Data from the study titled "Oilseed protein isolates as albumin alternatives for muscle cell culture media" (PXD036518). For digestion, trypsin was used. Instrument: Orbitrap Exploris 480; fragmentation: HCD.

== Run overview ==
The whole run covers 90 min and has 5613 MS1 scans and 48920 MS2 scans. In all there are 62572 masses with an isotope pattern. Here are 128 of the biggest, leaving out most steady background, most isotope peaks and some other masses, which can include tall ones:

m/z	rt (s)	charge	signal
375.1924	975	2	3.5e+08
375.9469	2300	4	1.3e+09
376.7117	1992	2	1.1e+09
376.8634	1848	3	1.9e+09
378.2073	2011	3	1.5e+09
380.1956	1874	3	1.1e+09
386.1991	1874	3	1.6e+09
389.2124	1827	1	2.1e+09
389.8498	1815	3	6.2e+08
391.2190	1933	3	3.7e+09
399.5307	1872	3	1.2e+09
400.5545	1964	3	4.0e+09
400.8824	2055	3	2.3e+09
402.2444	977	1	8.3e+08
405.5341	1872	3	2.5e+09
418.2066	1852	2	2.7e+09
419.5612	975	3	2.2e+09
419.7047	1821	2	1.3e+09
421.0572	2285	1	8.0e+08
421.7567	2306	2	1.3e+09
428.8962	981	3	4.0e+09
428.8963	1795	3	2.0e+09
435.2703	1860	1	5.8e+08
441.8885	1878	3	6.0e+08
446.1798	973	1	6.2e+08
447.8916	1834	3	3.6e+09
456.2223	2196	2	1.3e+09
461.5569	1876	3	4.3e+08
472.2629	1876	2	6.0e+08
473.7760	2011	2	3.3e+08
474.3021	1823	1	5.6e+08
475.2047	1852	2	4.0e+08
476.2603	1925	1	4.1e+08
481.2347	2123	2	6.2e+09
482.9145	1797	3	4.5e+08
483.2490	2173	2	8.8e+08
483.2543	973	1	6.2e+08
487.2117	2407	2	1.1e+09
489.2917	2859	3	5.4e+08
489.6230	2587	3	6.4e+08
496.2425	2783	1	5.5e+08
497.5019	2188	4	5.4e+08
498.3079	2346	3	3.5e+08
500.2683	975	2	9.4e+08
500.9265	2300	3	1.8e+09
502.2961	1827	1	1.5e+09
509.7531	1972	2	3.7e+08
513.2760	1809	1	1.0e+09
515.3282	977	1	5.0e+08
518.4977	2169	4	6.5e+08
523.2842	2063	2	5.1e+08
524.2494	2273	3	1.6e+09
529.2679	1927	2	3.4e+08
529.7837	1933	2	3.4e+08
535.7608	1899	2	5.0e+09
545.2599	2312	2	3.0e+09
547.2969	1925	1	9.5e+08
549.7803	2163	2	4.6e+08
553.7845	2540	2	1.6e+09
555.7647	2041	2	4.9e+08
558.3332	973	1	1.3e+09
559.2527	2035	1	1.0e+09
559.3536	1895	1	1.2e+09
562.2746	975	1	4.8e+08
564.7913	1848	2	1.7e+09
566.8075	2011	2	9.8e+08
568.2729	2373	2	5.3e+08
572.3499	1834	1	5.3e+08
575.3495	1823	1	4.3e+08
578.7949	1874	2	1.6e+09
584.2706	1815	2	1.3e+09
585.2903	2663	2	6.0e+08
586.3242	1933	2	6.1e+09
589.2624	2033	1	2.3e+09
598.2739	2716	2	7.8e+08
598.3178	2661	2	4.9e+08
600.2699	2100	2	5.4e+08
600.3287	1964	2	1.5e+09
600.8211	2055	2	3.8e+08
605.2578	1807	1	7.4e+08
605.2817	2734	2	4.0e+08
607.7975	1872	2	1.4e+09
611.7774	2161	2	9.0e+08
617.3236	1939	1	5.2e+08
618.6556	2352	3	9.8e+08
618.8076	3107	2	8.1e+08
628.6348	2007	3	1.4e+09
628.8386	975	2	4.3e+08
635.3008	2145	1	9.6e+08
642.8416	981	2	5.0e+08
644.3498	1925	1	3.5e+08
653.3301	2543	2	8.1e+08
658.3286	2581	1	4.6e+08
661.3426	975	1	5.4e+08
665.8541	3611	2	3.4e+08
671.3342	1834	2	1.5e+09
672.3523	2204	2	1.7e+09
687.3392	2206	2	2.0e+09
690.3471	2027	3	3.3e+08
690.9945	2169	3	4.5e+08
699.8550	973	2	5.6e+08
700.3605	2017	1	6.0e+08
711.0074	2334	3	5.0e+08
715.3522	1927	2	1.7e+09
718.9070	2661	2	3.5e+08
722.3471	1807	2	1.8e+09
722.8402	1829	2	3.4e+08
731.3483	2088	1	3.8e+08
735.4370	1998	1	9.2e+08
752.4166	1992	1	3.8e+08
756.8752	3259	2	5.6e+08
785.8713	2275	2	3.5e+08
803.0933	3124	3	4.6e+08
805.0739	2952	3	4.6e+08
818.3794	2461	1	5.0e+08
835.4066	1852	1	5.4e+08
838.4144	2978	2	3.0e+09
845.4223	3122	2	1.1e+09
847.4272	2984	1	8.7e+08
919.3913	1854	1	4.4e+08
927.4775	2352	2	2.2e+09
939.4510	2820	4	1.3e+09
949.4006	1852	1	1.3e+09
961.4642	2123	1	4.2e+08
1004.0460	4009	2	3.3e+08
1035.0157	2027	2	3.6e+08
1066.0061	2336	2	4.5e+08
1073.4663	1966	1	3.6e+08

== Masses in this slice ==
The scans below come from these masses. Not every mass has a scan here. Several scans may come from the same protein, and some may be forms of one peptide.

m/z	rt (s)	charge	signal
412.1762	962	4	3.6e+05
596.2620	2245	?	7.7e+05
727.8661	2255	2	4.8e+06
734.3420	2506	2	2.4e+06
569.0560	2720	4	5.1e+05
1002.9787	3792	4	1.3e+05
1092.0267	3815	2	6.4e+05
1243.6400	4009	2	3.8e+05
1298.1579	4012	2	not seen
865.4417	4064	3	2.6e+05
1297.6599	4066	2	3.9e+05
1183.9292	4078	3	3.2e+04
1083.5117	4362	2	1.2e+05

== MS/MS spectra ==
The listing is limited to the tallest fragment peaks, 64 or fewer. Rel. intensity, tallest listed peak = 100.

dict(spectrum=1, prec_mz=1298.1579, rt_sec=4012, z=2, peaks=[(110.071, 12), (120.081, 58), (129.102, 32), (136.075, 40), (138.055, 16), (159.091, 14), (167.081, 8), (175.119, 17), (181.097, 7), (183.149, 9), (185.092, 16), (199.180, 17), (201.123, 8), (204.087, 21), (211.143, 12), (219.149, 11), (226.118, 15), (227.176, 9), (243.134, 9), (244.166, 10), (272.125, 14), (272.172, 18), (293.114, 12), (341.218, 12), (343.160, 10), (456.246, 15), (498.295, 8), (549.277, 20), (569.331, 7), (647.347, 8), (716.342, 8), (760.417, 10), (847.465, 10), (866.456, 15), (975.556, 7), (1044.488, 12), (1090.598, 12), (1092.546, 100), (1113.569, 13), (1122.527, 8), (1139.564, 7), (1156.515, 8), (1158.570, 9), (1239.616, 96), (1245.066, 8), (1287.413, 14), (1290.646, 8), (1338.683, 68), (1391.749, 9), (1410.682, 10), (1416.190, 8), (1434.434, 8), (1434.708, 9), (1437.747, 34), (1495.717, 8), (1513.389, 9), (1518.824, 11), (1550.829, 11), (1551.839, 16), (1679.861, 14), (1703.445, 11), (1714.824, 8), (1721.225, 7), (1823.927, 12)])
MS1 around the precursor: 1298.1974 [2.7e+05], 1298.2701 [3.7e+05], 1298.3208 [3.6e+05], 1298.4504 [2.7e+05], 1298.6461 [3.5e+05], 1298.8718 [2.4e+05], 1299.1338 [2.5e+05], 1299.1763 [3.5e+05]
Peak identities:
120.08 → immonium F
136.08 → immonium Y
175.12 → y1
199.18 → a2
227.18 → b2
243.13 → internal EL
272.13 → internal AEA
272.17 → y2
343.16 → internal AEAA
498.30 → b5
549.28 → y5
569.33 → b6
866.46 → y8
1044.49 → b11
1092.55 → y10
1139.56 → b12-18
1239.62 → y11
1338.68 → y12
1437.75 → y13
1550.83 → y14
1551.84 → y14 M+1
1679.86 → y15
1823.93 → y17
ID: LIAEAASN(deam)GSELVVFPEGFIGGYPR at M+1
Probability: 90%

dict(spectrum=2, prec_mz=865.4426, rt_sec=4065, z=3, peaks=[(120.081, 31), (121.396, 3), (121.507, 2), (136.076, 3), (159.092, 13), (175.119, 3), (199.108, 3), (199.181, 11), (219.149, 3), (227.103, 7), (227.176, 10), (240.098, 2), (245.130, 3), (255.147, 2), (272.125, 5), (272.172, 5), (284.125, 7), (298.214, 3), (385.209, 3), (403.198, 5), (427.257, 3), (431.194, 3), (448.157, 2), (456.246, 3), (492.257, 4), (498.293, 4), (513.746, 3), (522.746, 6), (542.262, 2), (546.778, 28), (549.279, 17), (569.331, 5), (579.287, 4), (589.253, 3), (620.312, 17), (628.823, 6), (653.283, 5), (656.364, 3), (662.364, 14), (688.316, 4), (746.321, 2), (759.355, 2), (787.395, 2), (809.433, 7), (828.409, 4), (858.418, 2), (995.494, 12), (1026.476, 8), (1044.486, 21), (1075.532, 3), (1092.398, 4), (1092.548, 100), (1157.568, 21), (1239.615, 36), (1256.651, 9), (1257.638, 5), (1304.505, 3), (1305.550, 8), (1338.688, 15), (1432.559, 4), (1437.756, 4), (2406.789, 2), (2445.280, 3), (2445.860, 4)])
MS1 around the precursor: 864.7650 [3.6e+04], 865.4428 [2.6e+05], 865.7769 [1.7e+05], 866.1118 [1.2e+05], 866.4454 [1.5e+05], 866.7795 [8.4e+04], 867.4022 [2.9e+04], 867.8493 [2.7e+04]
Peak identities:
120.08 → immonium F
136.08 → immonium Y
175.12 → y1
199.11 → internal PE-28
199.18 → a2
227.10 → internal PE
227.18 → b2
245.13 → internal FP
255.15 → y2-17
272.13 → internal AEA
272.17 → y2
284.13 → internal PEG
298.21 → b3
385.21 → internal IAEA
427.26 → b4
431.19 → internal FPEG
492.26 → y4
498.29 → b5
546.78 → y10(2+)
549.28 → y5
569.33 → b6
620.31 → y11(2+)
656.36 → b7
662.36 → y6
809.43 → y7
828.41 → b9
995.49 → y9
1026.48 → b11-18
1044.49 → b11
1075.53 → y10-17
1092.55 → y10
1157.57 → b12
1239.62 → y11
1338.69 → y12
1437.76 → y13
ID: LIAEAASN(deam)GSELVVFPEGFIGGYPR
Probability: 95%

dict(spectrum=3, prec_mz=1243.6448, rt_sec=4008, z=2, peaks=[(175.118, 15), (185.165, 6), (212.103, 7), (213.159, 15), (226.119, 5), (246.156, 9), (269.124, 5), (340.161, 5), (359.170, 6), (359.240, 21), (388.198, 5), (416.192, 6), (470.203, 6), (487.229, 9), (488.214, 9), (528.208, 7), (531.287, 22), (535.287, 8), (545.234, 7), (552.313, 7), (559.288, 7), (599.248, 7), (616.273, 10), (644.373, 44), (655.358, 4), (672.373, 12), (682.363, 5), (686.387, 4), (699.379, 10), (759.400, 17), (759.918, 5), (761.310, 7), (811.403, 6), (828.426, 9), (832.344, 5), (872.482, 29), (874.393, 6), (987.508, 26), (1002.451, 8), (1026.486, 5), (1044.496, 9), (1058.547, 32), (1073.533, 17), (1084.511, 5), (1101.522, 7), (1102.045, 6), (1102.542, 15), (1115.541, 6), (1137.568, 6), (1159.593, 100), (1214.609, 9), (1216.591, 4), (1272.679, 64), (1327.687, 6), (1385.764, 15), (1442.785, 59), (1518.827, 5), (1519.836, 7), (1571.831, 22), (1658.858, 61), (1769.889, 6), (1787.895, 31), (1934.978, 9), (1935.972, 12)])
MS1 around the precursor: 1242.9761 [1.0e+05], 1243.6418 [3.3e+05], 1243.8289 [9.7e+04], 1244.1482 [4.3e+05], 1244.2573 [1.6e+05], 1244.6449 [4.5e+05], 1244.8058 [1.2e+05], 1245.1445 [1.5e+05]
Peak identities:
175.12 → y1
185.17 → a2
212.10 → internal PN
213.16 → b2
226.12 → internal AGP
246.16 → y2
269.12 → internal GPN
340.16 → internal AGPN
359.17 → internal PNF
359.24 → y3
416.19 → internal GPNF
488.21 → internal PNFE
531.29 → y5
535.29 → b6-17
552.31 → b6
644.37 → y6
699.38 → b7
759.40 → y7
811.40 → b8-17
828.43 → b8
872.48 → y8
987.51 → y9
1026.49 → b10-18
1044.50 → b10
1058.55 → y10
1073.53 → y20(2+)
1101.52 → b11
1102.05 → y21(2+)
1102.54 → y21(2+) M+1
1137.57 → y22(2+)
1159.59 → y11
1214.61 → b12
1272.68 → y12
1327.69 → b13
1385.76 → y13
1442.79 → y14
1571.83 → y15
1658.86 → y16
1769.89 → y17-18
1787.90 → y17
1934.98 → y18
1935.97 → y18 M+1
ID: VLAGPNFESEGLITADLDLGDIAR
Probability: 99%

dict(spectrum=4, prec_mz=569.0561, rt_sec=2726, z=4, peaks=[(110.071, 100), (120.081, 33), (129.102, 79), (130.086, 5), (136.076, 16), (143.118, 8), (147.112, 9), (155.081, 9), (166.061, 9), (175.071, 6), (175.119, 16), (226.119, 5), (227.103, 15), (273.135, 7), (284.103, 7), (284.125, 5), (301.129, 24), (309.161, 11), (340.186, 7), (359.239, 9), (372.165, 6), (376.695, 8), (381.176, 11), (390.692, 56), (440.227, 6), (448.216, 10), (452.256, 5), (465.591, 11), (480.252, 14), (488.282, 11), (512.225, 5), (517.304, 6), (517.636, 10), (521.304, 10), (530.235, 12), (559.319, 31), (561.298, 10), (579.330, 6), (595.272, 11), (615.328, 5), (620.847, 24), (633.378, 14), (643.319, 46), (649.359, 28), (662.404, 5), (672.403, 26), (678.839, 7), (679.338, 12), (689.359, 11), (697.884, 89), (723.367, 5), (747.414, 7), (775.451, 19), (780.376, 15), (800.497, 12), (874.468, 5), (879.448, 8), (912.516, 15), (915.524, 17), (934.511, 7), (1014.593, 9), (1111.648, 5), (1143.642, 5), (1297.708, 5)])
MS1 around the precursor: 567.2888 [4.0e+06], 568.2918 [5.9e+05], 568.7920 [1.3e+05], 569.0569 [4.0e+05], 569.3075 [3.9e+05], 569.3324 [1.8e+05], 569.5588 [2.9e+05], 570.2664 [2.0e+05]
Peak identities:
110.07 → immonium H
136.08 → immonium Y
155.08 → internal PG
175.12 → y1
227.10 → internal PE
273.14 → a2
284.13 → internal GPE
301.13 → b2
359.24 → y3
372.17 → b3
381.18 → internal PGPE
390.69 → b7(2+)
440.23 → b8(2+)
465.59 → y13(3+)
488.28 → y4
512.23 → b5-18
530.24 → b5
559.32 → y5
595.27 → internal PGPEVD
615.33 → a6
620.85 → y11(2+)
643.32 → b6
649.36 → y12(2+)
672.40 → y6
697.88 → y13(2+)
747.41 → y14(2+)
780.38 → b7
800.50 → y7
879.45 → b8
915.52 → y8
1014.59 → y9
1143.64 → y10
1297.71 → y12
ID: YHASAIHVPGPEVDKLAELAR
Probability: 99%

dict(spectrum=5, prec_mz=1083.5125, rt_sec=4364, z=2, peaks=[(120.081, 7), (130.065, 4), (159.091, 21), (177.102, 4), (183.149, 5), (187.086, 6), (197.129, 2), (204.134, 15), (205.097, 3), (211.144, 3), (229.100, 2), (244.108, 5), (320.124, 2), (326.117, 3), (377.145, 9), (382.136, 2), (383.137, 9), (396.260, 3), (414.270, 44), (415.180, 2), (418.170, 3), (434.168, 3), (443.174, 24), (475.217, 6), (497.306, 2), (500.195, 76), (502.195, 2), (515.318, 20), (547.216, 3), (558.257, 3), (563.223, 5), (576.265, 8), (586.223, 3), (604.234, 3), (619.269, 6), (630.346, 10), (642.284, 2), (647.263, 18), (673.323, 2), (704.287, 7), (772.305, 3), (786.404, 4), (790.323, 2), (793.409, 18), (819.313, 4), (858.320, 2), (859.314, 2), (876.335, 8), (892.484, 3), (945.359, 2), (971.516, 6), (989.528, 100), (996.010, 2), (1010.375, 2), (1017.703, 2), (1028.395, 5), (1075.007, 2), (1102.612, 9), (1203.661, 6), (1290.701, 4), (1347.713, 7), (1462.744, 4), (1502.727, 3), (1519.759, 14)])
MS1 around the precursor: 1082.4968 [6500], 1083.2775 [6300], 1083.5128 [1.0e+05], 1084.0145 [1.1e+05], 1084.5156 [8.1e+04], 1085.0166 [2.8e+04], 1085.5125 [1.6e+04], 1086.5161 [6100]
Peak identities:
120.08 → immonium F
159.09 → immonium W
177.10 → internal GF-28
183.15 → internal IP-28
197.13 → internal PV
204.13 → y2
205.10 → internal GF
211.14 → internal IP
229.10 → a2
244.11 → internal WG
320.12 → internal FGD
377.15 → internal GFGD
396.26 → y4-18
414.27 → y4
415.18 → a3
443.17 → b3
475.22 → internal PVYD
497.31 → y5-18
500.20 → b4
515.32 → y5
576.27 → internal PVYDT
619.27 → a5
630.35 → y6
647.26 → b5
673.32 → internal PVYDTP
704.29 → b6
793.41 → y7
819.31 → b7
858.32 → b8-18
876.34 → b8
892.48 → y8
945.36 → b9-18
971.52 → y9-18
989.53 → y9
1075.01 → p-17(2+)
1102.61 → y10
1203.66 → y11
1290.70 → y12
1347.71 → y13
1462.74 → y14
1502.73 → y15-17
1519.76 → y15
ID: C(pyrocam)IWGFGDGSTIPVYDTPIGK
Probability: 75%

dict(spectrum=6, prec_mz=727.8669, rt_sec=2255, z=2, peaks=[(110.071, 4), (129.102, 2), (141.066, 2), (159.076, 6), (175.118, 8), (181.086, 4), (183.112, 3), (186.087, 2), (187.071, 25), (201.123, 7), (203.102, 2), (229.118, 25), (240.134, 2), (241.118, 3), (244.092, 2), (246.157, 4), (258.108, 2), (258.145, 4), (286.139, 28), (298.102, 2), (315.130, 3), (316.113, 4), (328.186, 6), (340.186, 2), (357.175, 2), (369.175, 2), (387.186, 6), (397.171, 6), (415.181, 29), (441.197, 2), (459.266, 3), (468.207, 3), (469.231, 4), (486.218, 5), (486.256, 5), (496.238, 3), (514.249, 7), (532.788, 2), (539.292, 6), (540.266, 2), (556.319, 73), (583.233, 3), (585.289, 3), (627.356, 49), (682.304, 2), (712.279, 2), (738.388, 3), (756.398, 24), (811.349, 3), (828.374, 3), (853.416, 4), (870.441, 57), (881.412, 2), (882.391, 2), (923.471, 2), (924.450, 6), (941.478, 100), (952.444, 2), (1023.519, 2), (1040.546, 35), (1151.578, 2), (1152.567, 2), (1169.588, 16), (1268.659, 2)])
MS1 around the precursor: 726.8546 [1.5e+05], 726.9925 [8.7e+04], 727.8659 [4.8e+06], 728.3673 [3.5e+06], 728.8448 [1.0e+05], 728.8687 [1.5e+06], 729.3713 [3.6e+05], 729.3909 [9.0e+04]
Peak identities:
159.08 → a2
175.12 → y1
186.09 → internal AN
187.07 → b2
201.12 → internal EV-28
229.12 → internal EV
244.09 → internal NE
246.16 → y2
258.15 → a3
286.14 → b3
315.13 → internal ANE
328.19 → internal VEV
387.19 → a4
397.17 → b4-18
415.18 → b4
459.27 → y5
486.26 → a5
496.24 → b5-18
514.25 → b5
539.29 → y6-17
556.32 → y6
585.29 → b6
627.36 → y7
682.30 → b7-17
738.39 → y8-18
756.40 → y8
811.35 → b8-17
828.37 → b8
853.42 → y9-17
870.44 → y9
882.39 → b9-17
923.47 → y10-18
924.45 → y10-17
941.48 → y10
1023.52 → y11-17
1040.55 → y11
1151.58 → y12-18
1152.57 → y12-17
1169.59 → y12
1268.66 → y13
ID: GEVEVANEAPGGVAR
Probability: 99%

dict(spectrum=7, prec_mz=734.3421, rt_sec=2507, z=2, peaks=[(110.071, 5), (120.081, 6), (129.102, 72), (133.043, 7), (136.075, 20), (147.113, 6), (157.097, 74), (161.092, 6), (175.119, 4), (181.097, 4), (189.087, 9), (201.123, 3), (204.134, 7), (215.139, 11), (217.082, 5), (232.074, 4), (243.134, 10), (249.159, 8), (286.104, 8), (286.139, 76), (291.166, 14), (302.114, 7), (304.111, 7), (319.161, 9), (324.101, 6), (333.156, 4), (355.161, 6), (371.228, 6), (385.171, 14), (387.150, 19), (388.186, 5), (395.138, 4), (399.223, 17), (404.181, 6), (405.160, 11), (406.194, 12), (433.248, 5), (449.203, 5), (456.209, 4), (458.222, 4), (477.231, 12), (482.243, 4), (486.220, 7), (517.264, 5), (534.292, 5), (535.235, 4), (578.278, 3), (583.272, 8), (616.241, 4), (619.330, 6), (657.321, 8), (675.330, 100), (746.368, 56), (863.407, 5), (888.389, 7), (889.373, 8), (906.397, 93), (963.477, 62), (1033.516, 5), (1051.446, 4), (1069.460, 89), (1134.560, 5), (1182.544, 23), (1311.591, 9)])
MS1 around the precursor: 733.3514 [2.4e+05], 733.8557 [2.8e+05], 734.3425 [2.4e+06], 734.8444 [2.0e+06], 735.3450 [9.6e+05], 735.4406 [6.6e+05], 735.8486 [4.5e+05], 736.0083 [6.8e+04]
Peak identities:
129.10 → a2
133.04 → immonium C(cam)
136.08 → immonium Y
147.11 → y1
157.10 → b2
215.14 → internal EL-28
232.07 → internal C(cam)A
243.13 → internal EL
286.14 → b3
291.17 → y3
324.10 → internal YC(cam)
371.23 → a4
385.17 → internal PTAD
388.19 → y4-18
395.14 → internal YC(cam)A
399.22 → b4
406.19 → y4
477.23 → y5
535.24 → y10(2+)
578.28 → y6
657.32 → y7-18
675.33 → y7
746.37 → y8
888.39 → y9-18
889.37 → y9-17
906.40 → y9
1051.45 → y10-18
1069.46 → y10
1182.54 → y11
1311.59 → y12
ID: GVELYC(cam)APTADGSK
Probability: 99%

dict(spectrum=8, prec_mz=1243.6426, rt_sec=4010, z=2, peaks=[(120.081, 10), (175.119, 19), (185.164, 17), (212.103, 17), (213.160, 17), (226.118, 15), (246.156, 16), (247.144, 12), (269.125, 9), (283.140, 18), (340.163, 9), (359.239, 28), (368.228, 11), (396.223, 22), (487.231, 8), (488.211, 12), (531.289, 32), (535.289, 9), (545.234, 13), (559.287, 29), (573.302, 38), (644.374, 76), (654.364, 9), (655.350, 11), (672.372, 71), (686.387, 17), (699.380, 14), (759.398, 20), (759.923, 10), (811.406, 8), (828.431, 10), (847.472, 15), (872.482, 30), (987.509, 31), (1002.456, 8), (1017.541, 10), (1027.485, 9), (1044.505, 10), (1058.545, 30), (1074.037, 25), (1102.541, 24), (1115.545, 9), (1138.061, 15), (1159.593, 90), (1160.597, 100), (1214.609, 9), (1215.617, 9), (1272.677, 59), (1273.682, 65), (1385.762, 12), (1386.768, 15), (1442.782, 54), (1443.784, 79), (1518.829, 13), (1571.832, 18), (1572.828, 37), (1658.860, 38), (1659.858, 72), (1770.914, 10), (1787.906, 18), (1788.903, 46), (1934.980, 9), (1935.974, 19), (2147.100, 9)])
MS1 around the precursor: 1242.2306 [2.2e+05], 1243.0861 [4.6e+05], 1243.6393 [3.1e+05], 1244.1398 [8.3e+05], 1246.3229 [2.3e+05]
The same precursor as scan 3 and at about the same time. Recurring here: scan 3's y11, y12, y13, y14, y15, y16, y17 and y18.
Peak identities:
120.08 → immonium F
175.12 → y1
185.16 → a2
212.10 → internal PN
213.16 → b2
226.12 → internal AGP
246.16 → y2
269.13 → internal GPN
340.16 → internal AGPN
359.24 → y3
488.21 → internal PNFE
531.29 → y5
535.29 → b6-17
644.37 → y6
699.38 → b7
759.40 → y7
828.43 → b8
872.48 → y8
987.51 → y9
1044.51 → b10
1058.55 → y10
1159.59 → y11
1160.60 → y11 M+1
1214.61 → b12
1215.62 → b12 M+1
1272.68 → y12
1273.68 → y12 M+1
1385.76 → y13
1386.77 → y13 M+1
1442.78 → y14
1443.78 → y14 M+1
1571.83 → y15
1658.86 → y16
1659.86 → y16 M+1
1787.91 → y17
1934.98 → y18
1935.97 → y18 M+1
ID: VLAGPNFESEGLITADLDLGDIAR
Probability: 99%

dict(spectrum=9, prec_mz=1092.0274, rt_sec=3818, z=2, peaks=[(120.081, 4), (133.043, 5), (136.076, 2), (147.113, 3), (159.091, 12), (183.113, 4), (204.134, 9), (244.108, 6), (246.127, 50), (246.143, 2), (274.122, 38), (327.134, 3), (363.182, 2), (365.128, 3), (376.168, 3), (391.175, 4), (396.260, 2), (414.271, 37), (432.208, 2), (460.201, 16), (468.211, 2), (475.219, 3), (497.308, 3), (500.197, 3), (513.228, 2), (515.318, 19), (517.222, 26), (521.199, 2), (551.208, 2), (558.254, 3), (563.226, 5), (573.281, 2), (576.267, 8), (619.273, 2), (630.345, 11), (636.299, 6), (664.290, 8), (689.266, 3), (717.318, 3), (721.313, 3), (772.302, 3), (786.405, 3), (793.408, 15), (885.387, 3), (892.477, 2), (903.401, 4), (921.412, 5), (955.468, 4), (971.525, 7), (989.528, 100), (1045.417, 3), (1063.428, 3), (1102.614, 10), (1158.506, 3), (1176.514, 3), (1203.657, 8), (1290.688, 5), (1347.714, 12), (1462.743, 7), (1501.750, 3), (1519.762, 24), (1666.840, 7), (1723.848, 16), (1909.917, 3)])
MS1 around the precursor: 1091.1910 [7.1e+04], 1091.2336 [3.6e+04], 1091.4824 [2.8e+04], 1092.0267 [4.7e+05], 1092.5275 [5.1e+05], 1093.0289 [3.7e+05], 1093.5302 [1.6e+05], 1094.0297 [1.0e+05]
Peak identities:
120.08 → immonium F
133.04 → a1
136.08 → immonium Y
147.11 → y1
159.09 → immonium W
204.13 → y2
244.11 → internal WG
246.13 → a2
274.12 → b2
391.18 → internal WGF
396.26 → y4-18
414.27 → y4
432.21 → a3
460.20 → b3
475.22 → internal PVYD
497.31 → y5-18
515.32 → y5
517.22 → b4
576.27 → internal PVYDT
630.35 → y6
636.30 → a5
664.29 → b5
721.31 → b6
793.41 → y7
892.48 → y8
955.47 → y18(2+)
971.53 → y9-18
989.53 → y9
1063.43 → b10-18
1102.61 → y10
1176.51 → b11-18
1203.66 → y11
1290.69 → y12
1347.71 → y13
1462.74 → y14
1501.75 → y15-18
1519.76 → y15
1666.84 → y16
1723.85 → y17
1909.92 → y18
ID: C(cam)IWGFGDGSTIPVYDTPIGK
Probability: 70%
Lower-ranked matches: C(cam)IWGFGDGSTIPVYDTPLGK - 30%

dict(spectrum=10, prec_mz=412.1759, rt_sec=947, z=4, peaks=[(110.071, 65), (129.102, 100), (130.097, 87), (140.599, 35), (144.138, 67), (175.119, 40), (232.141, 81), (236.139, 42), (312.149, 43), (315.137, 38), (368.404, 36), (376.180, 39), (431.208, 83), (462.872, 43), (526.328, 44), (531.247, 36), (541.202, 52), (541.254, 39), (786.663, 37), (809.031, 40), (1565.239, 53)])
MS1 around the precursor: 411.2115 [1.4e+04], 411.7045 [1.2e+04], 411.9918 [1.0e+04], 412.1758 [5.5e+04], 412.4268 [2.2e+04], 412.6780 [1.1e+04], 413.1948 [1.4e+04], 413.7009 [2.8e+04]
Peak identities: none made
ID: unassigned

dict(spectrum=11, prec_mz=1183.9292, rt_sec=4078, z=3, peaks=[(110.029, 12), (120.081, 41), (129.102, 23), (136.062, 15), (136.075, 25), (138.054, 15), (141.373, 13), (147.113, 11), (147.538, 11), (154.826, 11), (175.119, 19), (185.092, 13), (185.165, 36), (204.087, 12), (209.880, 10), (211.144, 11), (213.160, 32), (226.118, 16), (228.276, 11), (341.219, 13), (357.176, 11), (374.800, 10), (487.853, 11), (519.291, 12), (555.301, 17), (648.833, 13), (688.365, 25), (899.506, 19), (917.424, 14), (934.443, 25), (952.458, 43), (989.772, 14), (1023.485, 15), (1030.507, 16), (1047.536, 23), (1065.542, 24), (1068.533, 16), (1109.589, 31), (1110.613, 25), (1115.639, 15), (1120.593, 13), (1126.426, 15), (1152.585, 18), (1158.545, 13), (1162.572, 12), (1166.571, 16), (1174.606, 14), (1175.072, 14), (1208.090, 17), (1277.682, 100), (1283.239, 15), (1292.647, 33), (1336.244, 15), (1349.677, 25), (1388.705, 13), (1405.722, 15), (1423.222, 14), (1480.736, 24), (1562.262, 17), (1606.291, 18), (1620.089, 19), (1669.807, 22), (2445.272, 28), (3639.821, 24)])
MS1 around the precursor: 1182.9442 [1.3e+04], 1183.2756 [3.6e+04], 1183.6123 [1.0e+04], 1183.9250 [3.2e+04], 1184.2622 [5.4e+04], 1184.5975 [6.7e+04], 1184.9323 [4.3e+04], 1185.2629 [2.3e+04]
Peak identities: none made
ID: unidentified

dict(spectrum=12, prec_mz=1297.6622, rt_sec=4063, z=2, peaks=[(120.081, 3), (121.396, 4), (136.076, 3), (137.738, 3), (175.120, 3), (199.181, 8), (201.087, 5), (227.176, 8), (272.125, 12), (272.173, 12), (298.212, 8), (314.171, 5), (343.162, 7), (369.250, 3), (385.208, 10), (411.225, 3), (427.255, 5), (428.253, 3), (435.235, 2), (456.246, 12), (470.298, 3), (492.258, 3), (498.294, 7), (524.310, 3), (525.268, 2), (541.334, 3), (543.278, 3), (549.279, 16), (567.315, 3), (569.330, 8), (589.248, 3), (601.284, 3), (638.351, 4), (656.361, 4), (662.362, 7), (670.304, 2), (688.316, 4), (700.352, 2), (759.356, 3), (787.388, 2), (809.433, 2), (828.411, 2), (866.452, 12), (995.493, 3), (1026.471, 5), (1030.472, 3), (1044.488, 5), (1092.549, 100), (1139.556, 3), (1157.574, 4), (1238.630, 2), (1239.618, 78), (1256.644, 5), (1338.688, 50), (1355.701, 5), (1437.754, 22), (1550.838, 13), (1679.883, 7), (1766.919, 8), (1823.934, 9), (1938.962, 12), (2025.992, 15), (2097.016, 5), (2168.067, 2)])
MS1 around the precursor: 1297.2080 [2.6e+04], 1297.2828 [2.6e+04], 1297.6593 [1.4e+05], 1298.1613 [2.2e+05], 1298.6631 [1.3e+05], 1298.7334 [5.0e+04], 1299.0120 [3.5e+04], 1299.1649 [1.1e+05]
The same neutral mass as scan 2, in a different charge state and at about the same time. Shared peaks include that scan's y5, y6, y7, y9, y10, y11, y12 and y13.
Peak identities:
120.08 → immonium F
136.08 → immonium Y
175.12 → y1
199.18 → a2
201.09 → internal AE
227.18 → b2
272.13 → internal AEA
272.17 → y2
298.21 → b3
314.17 → internal IAE
343.16 → internal AEAA
385.21 → internal IAEA
427.26 → b4
435.24 → y3
470.30 → a5
492.26 → y4
498.29 → b5
541.33 → a6
549.28 → y5
569.33 → b6
638.35 → b7-18
656.36 → b7
662.36 → y6
809.43 → y7
828.41 → b9
866.45 → y8
995.49 → y9
1026.47 → b11-18
1044.49 → b11
1092.55 → y10
1139.56 → b12-18
1157.57 → b12
1238.63 → b13-18
1239.62 → y11
1256.64 → b13
1338.69 → y12
1355.70 → b14
1437.75 → y13
1550.84 → y14
1679.88 → y15
1766.92 → y16
1823.93 → y17
1938.96 → y18
2025.99 → y19
2097.02 → y20
2168.07 → y21
ID: LIAEAASN(deam)GSELVVFPEGFIGGYPR
Probability: 99%

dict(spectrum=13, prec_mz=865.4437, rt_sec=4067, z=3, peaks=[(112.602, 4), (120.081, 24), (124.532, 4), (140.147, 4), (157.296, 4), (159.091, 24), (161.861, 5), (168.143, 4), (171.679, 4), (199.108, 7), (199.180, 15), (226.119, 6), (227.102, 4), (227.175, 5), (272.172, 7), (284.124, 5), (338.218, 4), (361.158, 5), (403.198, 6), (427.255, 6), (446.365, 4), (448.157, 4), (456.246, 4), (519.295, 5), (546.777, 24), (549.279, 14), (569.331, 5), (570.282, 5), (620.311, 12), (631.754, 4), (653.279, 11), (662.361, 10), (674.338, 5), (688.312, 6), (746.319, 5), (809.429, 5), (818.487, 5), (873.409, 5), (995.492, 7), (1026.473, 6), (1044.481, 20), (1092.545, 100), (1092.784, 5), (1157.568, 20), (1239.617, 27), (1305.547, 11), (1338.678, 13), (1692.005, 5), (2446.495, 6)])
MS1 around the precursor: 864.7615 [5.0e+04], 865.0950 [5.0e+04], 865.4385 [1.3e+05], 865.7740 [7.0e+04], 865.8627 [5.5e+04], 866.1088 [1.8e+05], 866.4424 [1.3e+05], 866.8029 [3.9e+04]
Same neutral mass as scan 12, at another charge and at about the same time. The peaks in common include that scan's y2, y5, y6, y7, y9, y10, y11 and y12.
Peak identities:
120.08 → immonium F
199.11 → internal PE-28
199.18 → a2
227.10 → internal PE
227.18 → b2
272.17 → y2
284.12 → internal PEG
427.26 → b4
546.78 → y10(2+)
549.28 → y5
569.33 → b6
620.31 → y11(2+)
662.36 → y6
809.43 → y7
995.49 → y9
1026.47 → b11-18
1044.48 → b11
1092.55 → y10
1157.57 → b12
1239.62 → y11
1338.68 → y12
ID: LIAEAASN(deam)GSELVVFPEGFIGGYPR
Probability: 90%

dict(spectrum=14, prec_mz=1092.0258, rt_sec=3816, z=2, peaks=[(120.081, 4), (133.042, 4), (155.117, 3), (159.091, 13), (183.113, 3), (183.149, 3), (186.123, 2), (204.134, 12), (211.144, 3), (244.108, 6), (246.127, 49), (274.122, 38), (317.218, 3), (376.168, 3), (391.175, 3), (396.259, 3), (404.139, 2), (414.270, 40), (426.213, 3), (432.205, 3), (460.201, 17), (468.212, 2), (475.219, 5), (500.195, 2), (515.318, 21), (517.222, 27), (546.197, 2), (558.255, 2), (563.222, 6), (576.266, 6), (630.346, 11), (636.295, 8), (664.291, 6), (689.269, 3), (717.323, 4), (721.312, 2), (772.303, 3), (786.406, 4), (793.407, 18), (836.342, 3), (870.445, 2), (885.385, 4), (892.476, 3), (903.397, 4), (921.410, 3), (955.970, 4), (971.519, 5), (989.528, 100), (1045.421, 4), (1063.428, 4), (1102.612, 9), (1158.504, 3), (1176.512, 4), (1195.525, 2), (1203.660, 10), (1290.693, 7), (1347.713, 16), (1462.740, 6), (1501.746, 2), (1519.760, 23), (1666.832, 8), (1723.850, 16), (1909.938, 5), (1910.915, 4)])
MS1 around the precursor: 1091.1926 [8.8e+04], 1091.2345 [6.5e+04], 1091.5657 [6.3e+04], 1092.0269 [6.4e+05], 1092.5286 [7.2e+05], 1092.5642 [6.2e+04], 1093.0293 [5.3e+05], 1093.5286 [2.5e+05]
Peak identities:
120.08 → immonium F
133.04 → a1
159.09 → immonium W
183.15 → internal IP-28
186.12 → y2-18
204.13 → y2
211.14 → internal IP
244.11 → internal WG
246.13 → a2
274.12 → b2
317.22 → y3
391.18 → internal WGF
396.26 → y4-18
414.27 → y4
432.21 → a3
460.20 → b3
475.22 → internal PVYD
515.32 → y5
517.22 → b4
576.27 → internal PVYDT
630.35 → y6
636.30 → a5
664.29 → b5
721.31 → b6
793.41 → y7
836.34 → b7
892.48 → y8
971.52 → y9-18
989.53 → y9
1063.43 → b10-18
1102.61 → y10
1176.51 → b11-18
1203.66 → y11
1290.69 → y12
1347.71 → y13
1462.74 → y14
1501.75 → y15-18
1519.76 → y15
1666.83 → y16
1723.85 → y17
1909.94 → y18
ID: C(cam)IWGFGDGSTIPVYDTPIGK
Probability: 70%
Lower-ranked matches: C(cam)IWGFGDGSTIPVYDTPLGK - 30%

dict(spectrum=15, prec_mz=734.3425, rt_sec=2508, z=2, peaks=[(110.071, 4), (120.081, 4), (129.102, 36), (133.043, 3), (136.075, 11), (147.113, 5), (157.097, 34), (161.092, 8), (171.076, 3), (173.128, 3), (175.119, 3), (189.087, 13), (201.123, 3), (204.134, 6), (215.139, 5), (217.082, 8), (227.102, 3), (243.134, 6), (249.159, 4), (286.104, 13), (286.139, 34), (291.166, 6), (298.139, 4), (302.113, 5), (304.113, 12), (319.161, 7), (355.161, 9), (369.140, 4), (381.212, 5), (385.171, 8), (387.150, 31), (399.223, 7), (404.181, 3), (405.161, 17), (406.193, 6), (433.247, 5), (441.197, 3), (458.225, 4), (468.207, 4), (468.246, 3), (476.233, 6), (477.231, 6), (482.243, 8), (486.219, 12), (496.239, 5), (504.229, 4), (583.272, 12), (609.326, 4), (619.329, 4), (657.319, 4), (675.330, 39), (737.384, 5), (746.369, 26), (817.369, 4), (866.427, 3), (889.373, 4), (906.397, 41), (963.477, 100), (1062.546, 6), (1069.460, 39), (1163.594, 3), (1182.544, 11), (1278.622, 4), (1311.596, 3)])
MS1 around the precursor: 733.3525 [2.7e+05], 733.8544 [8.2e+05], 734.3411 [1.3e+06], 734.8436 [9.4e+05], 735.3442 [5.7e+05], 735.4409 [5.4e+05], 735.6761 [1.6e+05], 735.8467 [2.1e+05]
Same precursor as scan 7 and at about the same time. Shared peaks include scan 7's y4, y5, y7, y8, y9, y10, y11 and y12.
Peak identities:
129.10 → a2
133.04 → immonium C(cam)
136.08 → immonium Y
147.11 → y1
157.10 → b2
215.14 → internal EL-28
243.13 → internal EL
286.14 → b3
291.17 → y3
381.21 → b4-18
385.17 → internal PTAD
399.22 → b4
406.19 → y4
477.23 → y5
657.32 → y7-18
675.33 → y7
746.37 → y8
889.37 → y9-17
906.40 → y9
1069.46 → y10
1182.54 → y11
1311.60 → y12
ID: GVELYC(cam)APTADGSK
Probability: 99%

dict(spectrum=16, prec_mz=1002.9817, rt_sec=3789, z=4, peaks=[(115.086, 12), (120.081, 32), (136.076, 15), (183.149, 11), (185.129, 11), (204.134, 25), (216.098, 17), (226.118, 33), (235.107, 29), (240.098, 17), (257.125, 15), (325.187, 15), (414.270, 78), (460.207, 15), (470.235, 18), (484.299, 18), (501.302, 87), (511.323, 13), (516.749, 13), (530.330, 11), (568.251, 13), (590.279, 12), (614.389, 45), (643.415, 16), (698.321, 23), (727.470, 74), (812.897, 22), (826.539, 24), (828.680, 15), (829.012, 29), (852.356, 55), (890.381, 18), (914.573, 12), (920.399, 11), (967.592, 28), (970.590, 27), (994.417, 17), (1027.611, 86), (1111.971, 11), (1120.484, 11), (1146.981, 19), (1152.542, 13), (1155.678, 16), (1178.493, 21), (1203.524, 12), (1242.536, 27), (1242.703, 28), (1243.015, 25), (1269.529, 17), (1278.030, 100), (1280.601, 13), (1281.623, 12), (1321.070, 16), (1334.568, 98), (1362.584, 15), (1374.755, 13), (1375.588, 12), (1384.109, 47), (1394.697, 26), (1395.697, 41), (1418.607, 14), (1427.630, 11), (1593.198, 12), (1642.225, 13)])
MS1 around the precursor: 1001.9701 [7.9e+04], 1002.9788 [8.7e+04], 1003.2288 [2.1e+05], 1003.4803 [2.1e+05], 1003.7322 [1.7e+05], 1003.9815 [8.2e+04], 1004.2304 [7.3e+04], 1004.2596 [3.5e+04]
Peak identities:
120.08 → immonium F
136.08 → immonium Y
185.13 → internal AI
204.13 → y2
216.10 → internal SQ
235.11 → a2
414.27 → y4
460.21 → b8(2+)
501.30 → y5
516.75 → b9(2+)
568.25 → b5
590.28 → b10(2+)
614.39 → y6
698.32 → b12(2+)
727.47 → y7
826.54 → y8
828.68 → b20(3+)
829.01 → b20(3+) M+1
852.36 → b21(3+)
970.59 → y10
1027.61 → y11
1111.97 → b18-17(2+)
1120.48 → b18(2+)
1155.68 → y12
1242.70 → y13
1269.53 → b21-17(2+)
1278.03 → b21(2+)
1280.60 → b11
1334.57 → b22(2+)
1375.59 → b23-17(2+)
1384.11 → b23(2+)
1418.61 → b24-18(2+)
1427.63 → b24(2+)
ID: DFPAHVDHLFTDWYDDQHDEAIVSQGGSVIISPLGK
Probability: 99%

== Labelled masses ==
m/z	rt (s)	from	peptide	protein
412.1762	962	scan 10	unknown	-
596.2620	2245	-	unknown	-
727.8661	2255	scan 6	GEVEVANEAPGGVAR	a variant or close relative of hypothetical protein (A0A816VLC0)
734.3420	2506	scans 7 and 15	GVELYC(cam)APTADGSK	CN hydrolase domain-containing protein (A0ABQ8DS48)
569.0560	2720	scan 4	YHASAIHVPGPEVDKLAELAR	CN hydrolase domain-containing protein (A0ABQ8DS48)
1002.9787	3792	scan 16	DFPAHVDHLFTDWYDDQHDEAIVSQGGSVIISPLGK	CN hydrolase domain-containing protein (A0ABQ8DS48)
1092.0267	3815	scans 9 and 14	C(cam)IWGFGDGSTIPVYDTPIGK (I or L uncertain)	CN hydrolase domain-containing protein (A0ABQ8DS48)
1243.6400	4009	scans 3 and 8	VLAGPNFESEGLITADLDLGDIAR	CN hydrolase domain-containing protein (A0ABQ8DS48)
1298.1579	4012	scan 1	LIAEAASN(deam)GSELVVFPEGFIGGYPR at M+1	CN hydrolase domain-containing protein (A0ABQ8DS48)
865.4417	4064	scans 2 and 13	LIAEAASN(deam)GSELVVFPEGFIGGYPR	CN hydrolase domain-containing protein (A0ABQ8DS48)
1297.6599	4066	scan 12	LIAEAASN(deam)GSELVVFPEGFIGGYPR	CN hydrolase domain-containing protein (A0ABQ8DS48)
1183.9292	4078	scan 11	unknown	-
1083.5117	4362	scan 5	C(pyrocam)IWGFGDGSTIPVYDTPIGK (uncertain)	CN hydrolase domain-containing protein (A0ABQ8DS48), if the peptide is right

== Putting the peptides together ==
- Scans 1, 2, 3, 4, 7, 8, 9, 12, 13, 14, 15 and 16: 6 peptides of CN hydrolase domain-containing protein (HID58_009245, A0ABQ8DS48). These scans cover residues 43-67, 89-109, 155-174, 196-209 and 237-296 of its 343 residues. Scan 5 may belong here too.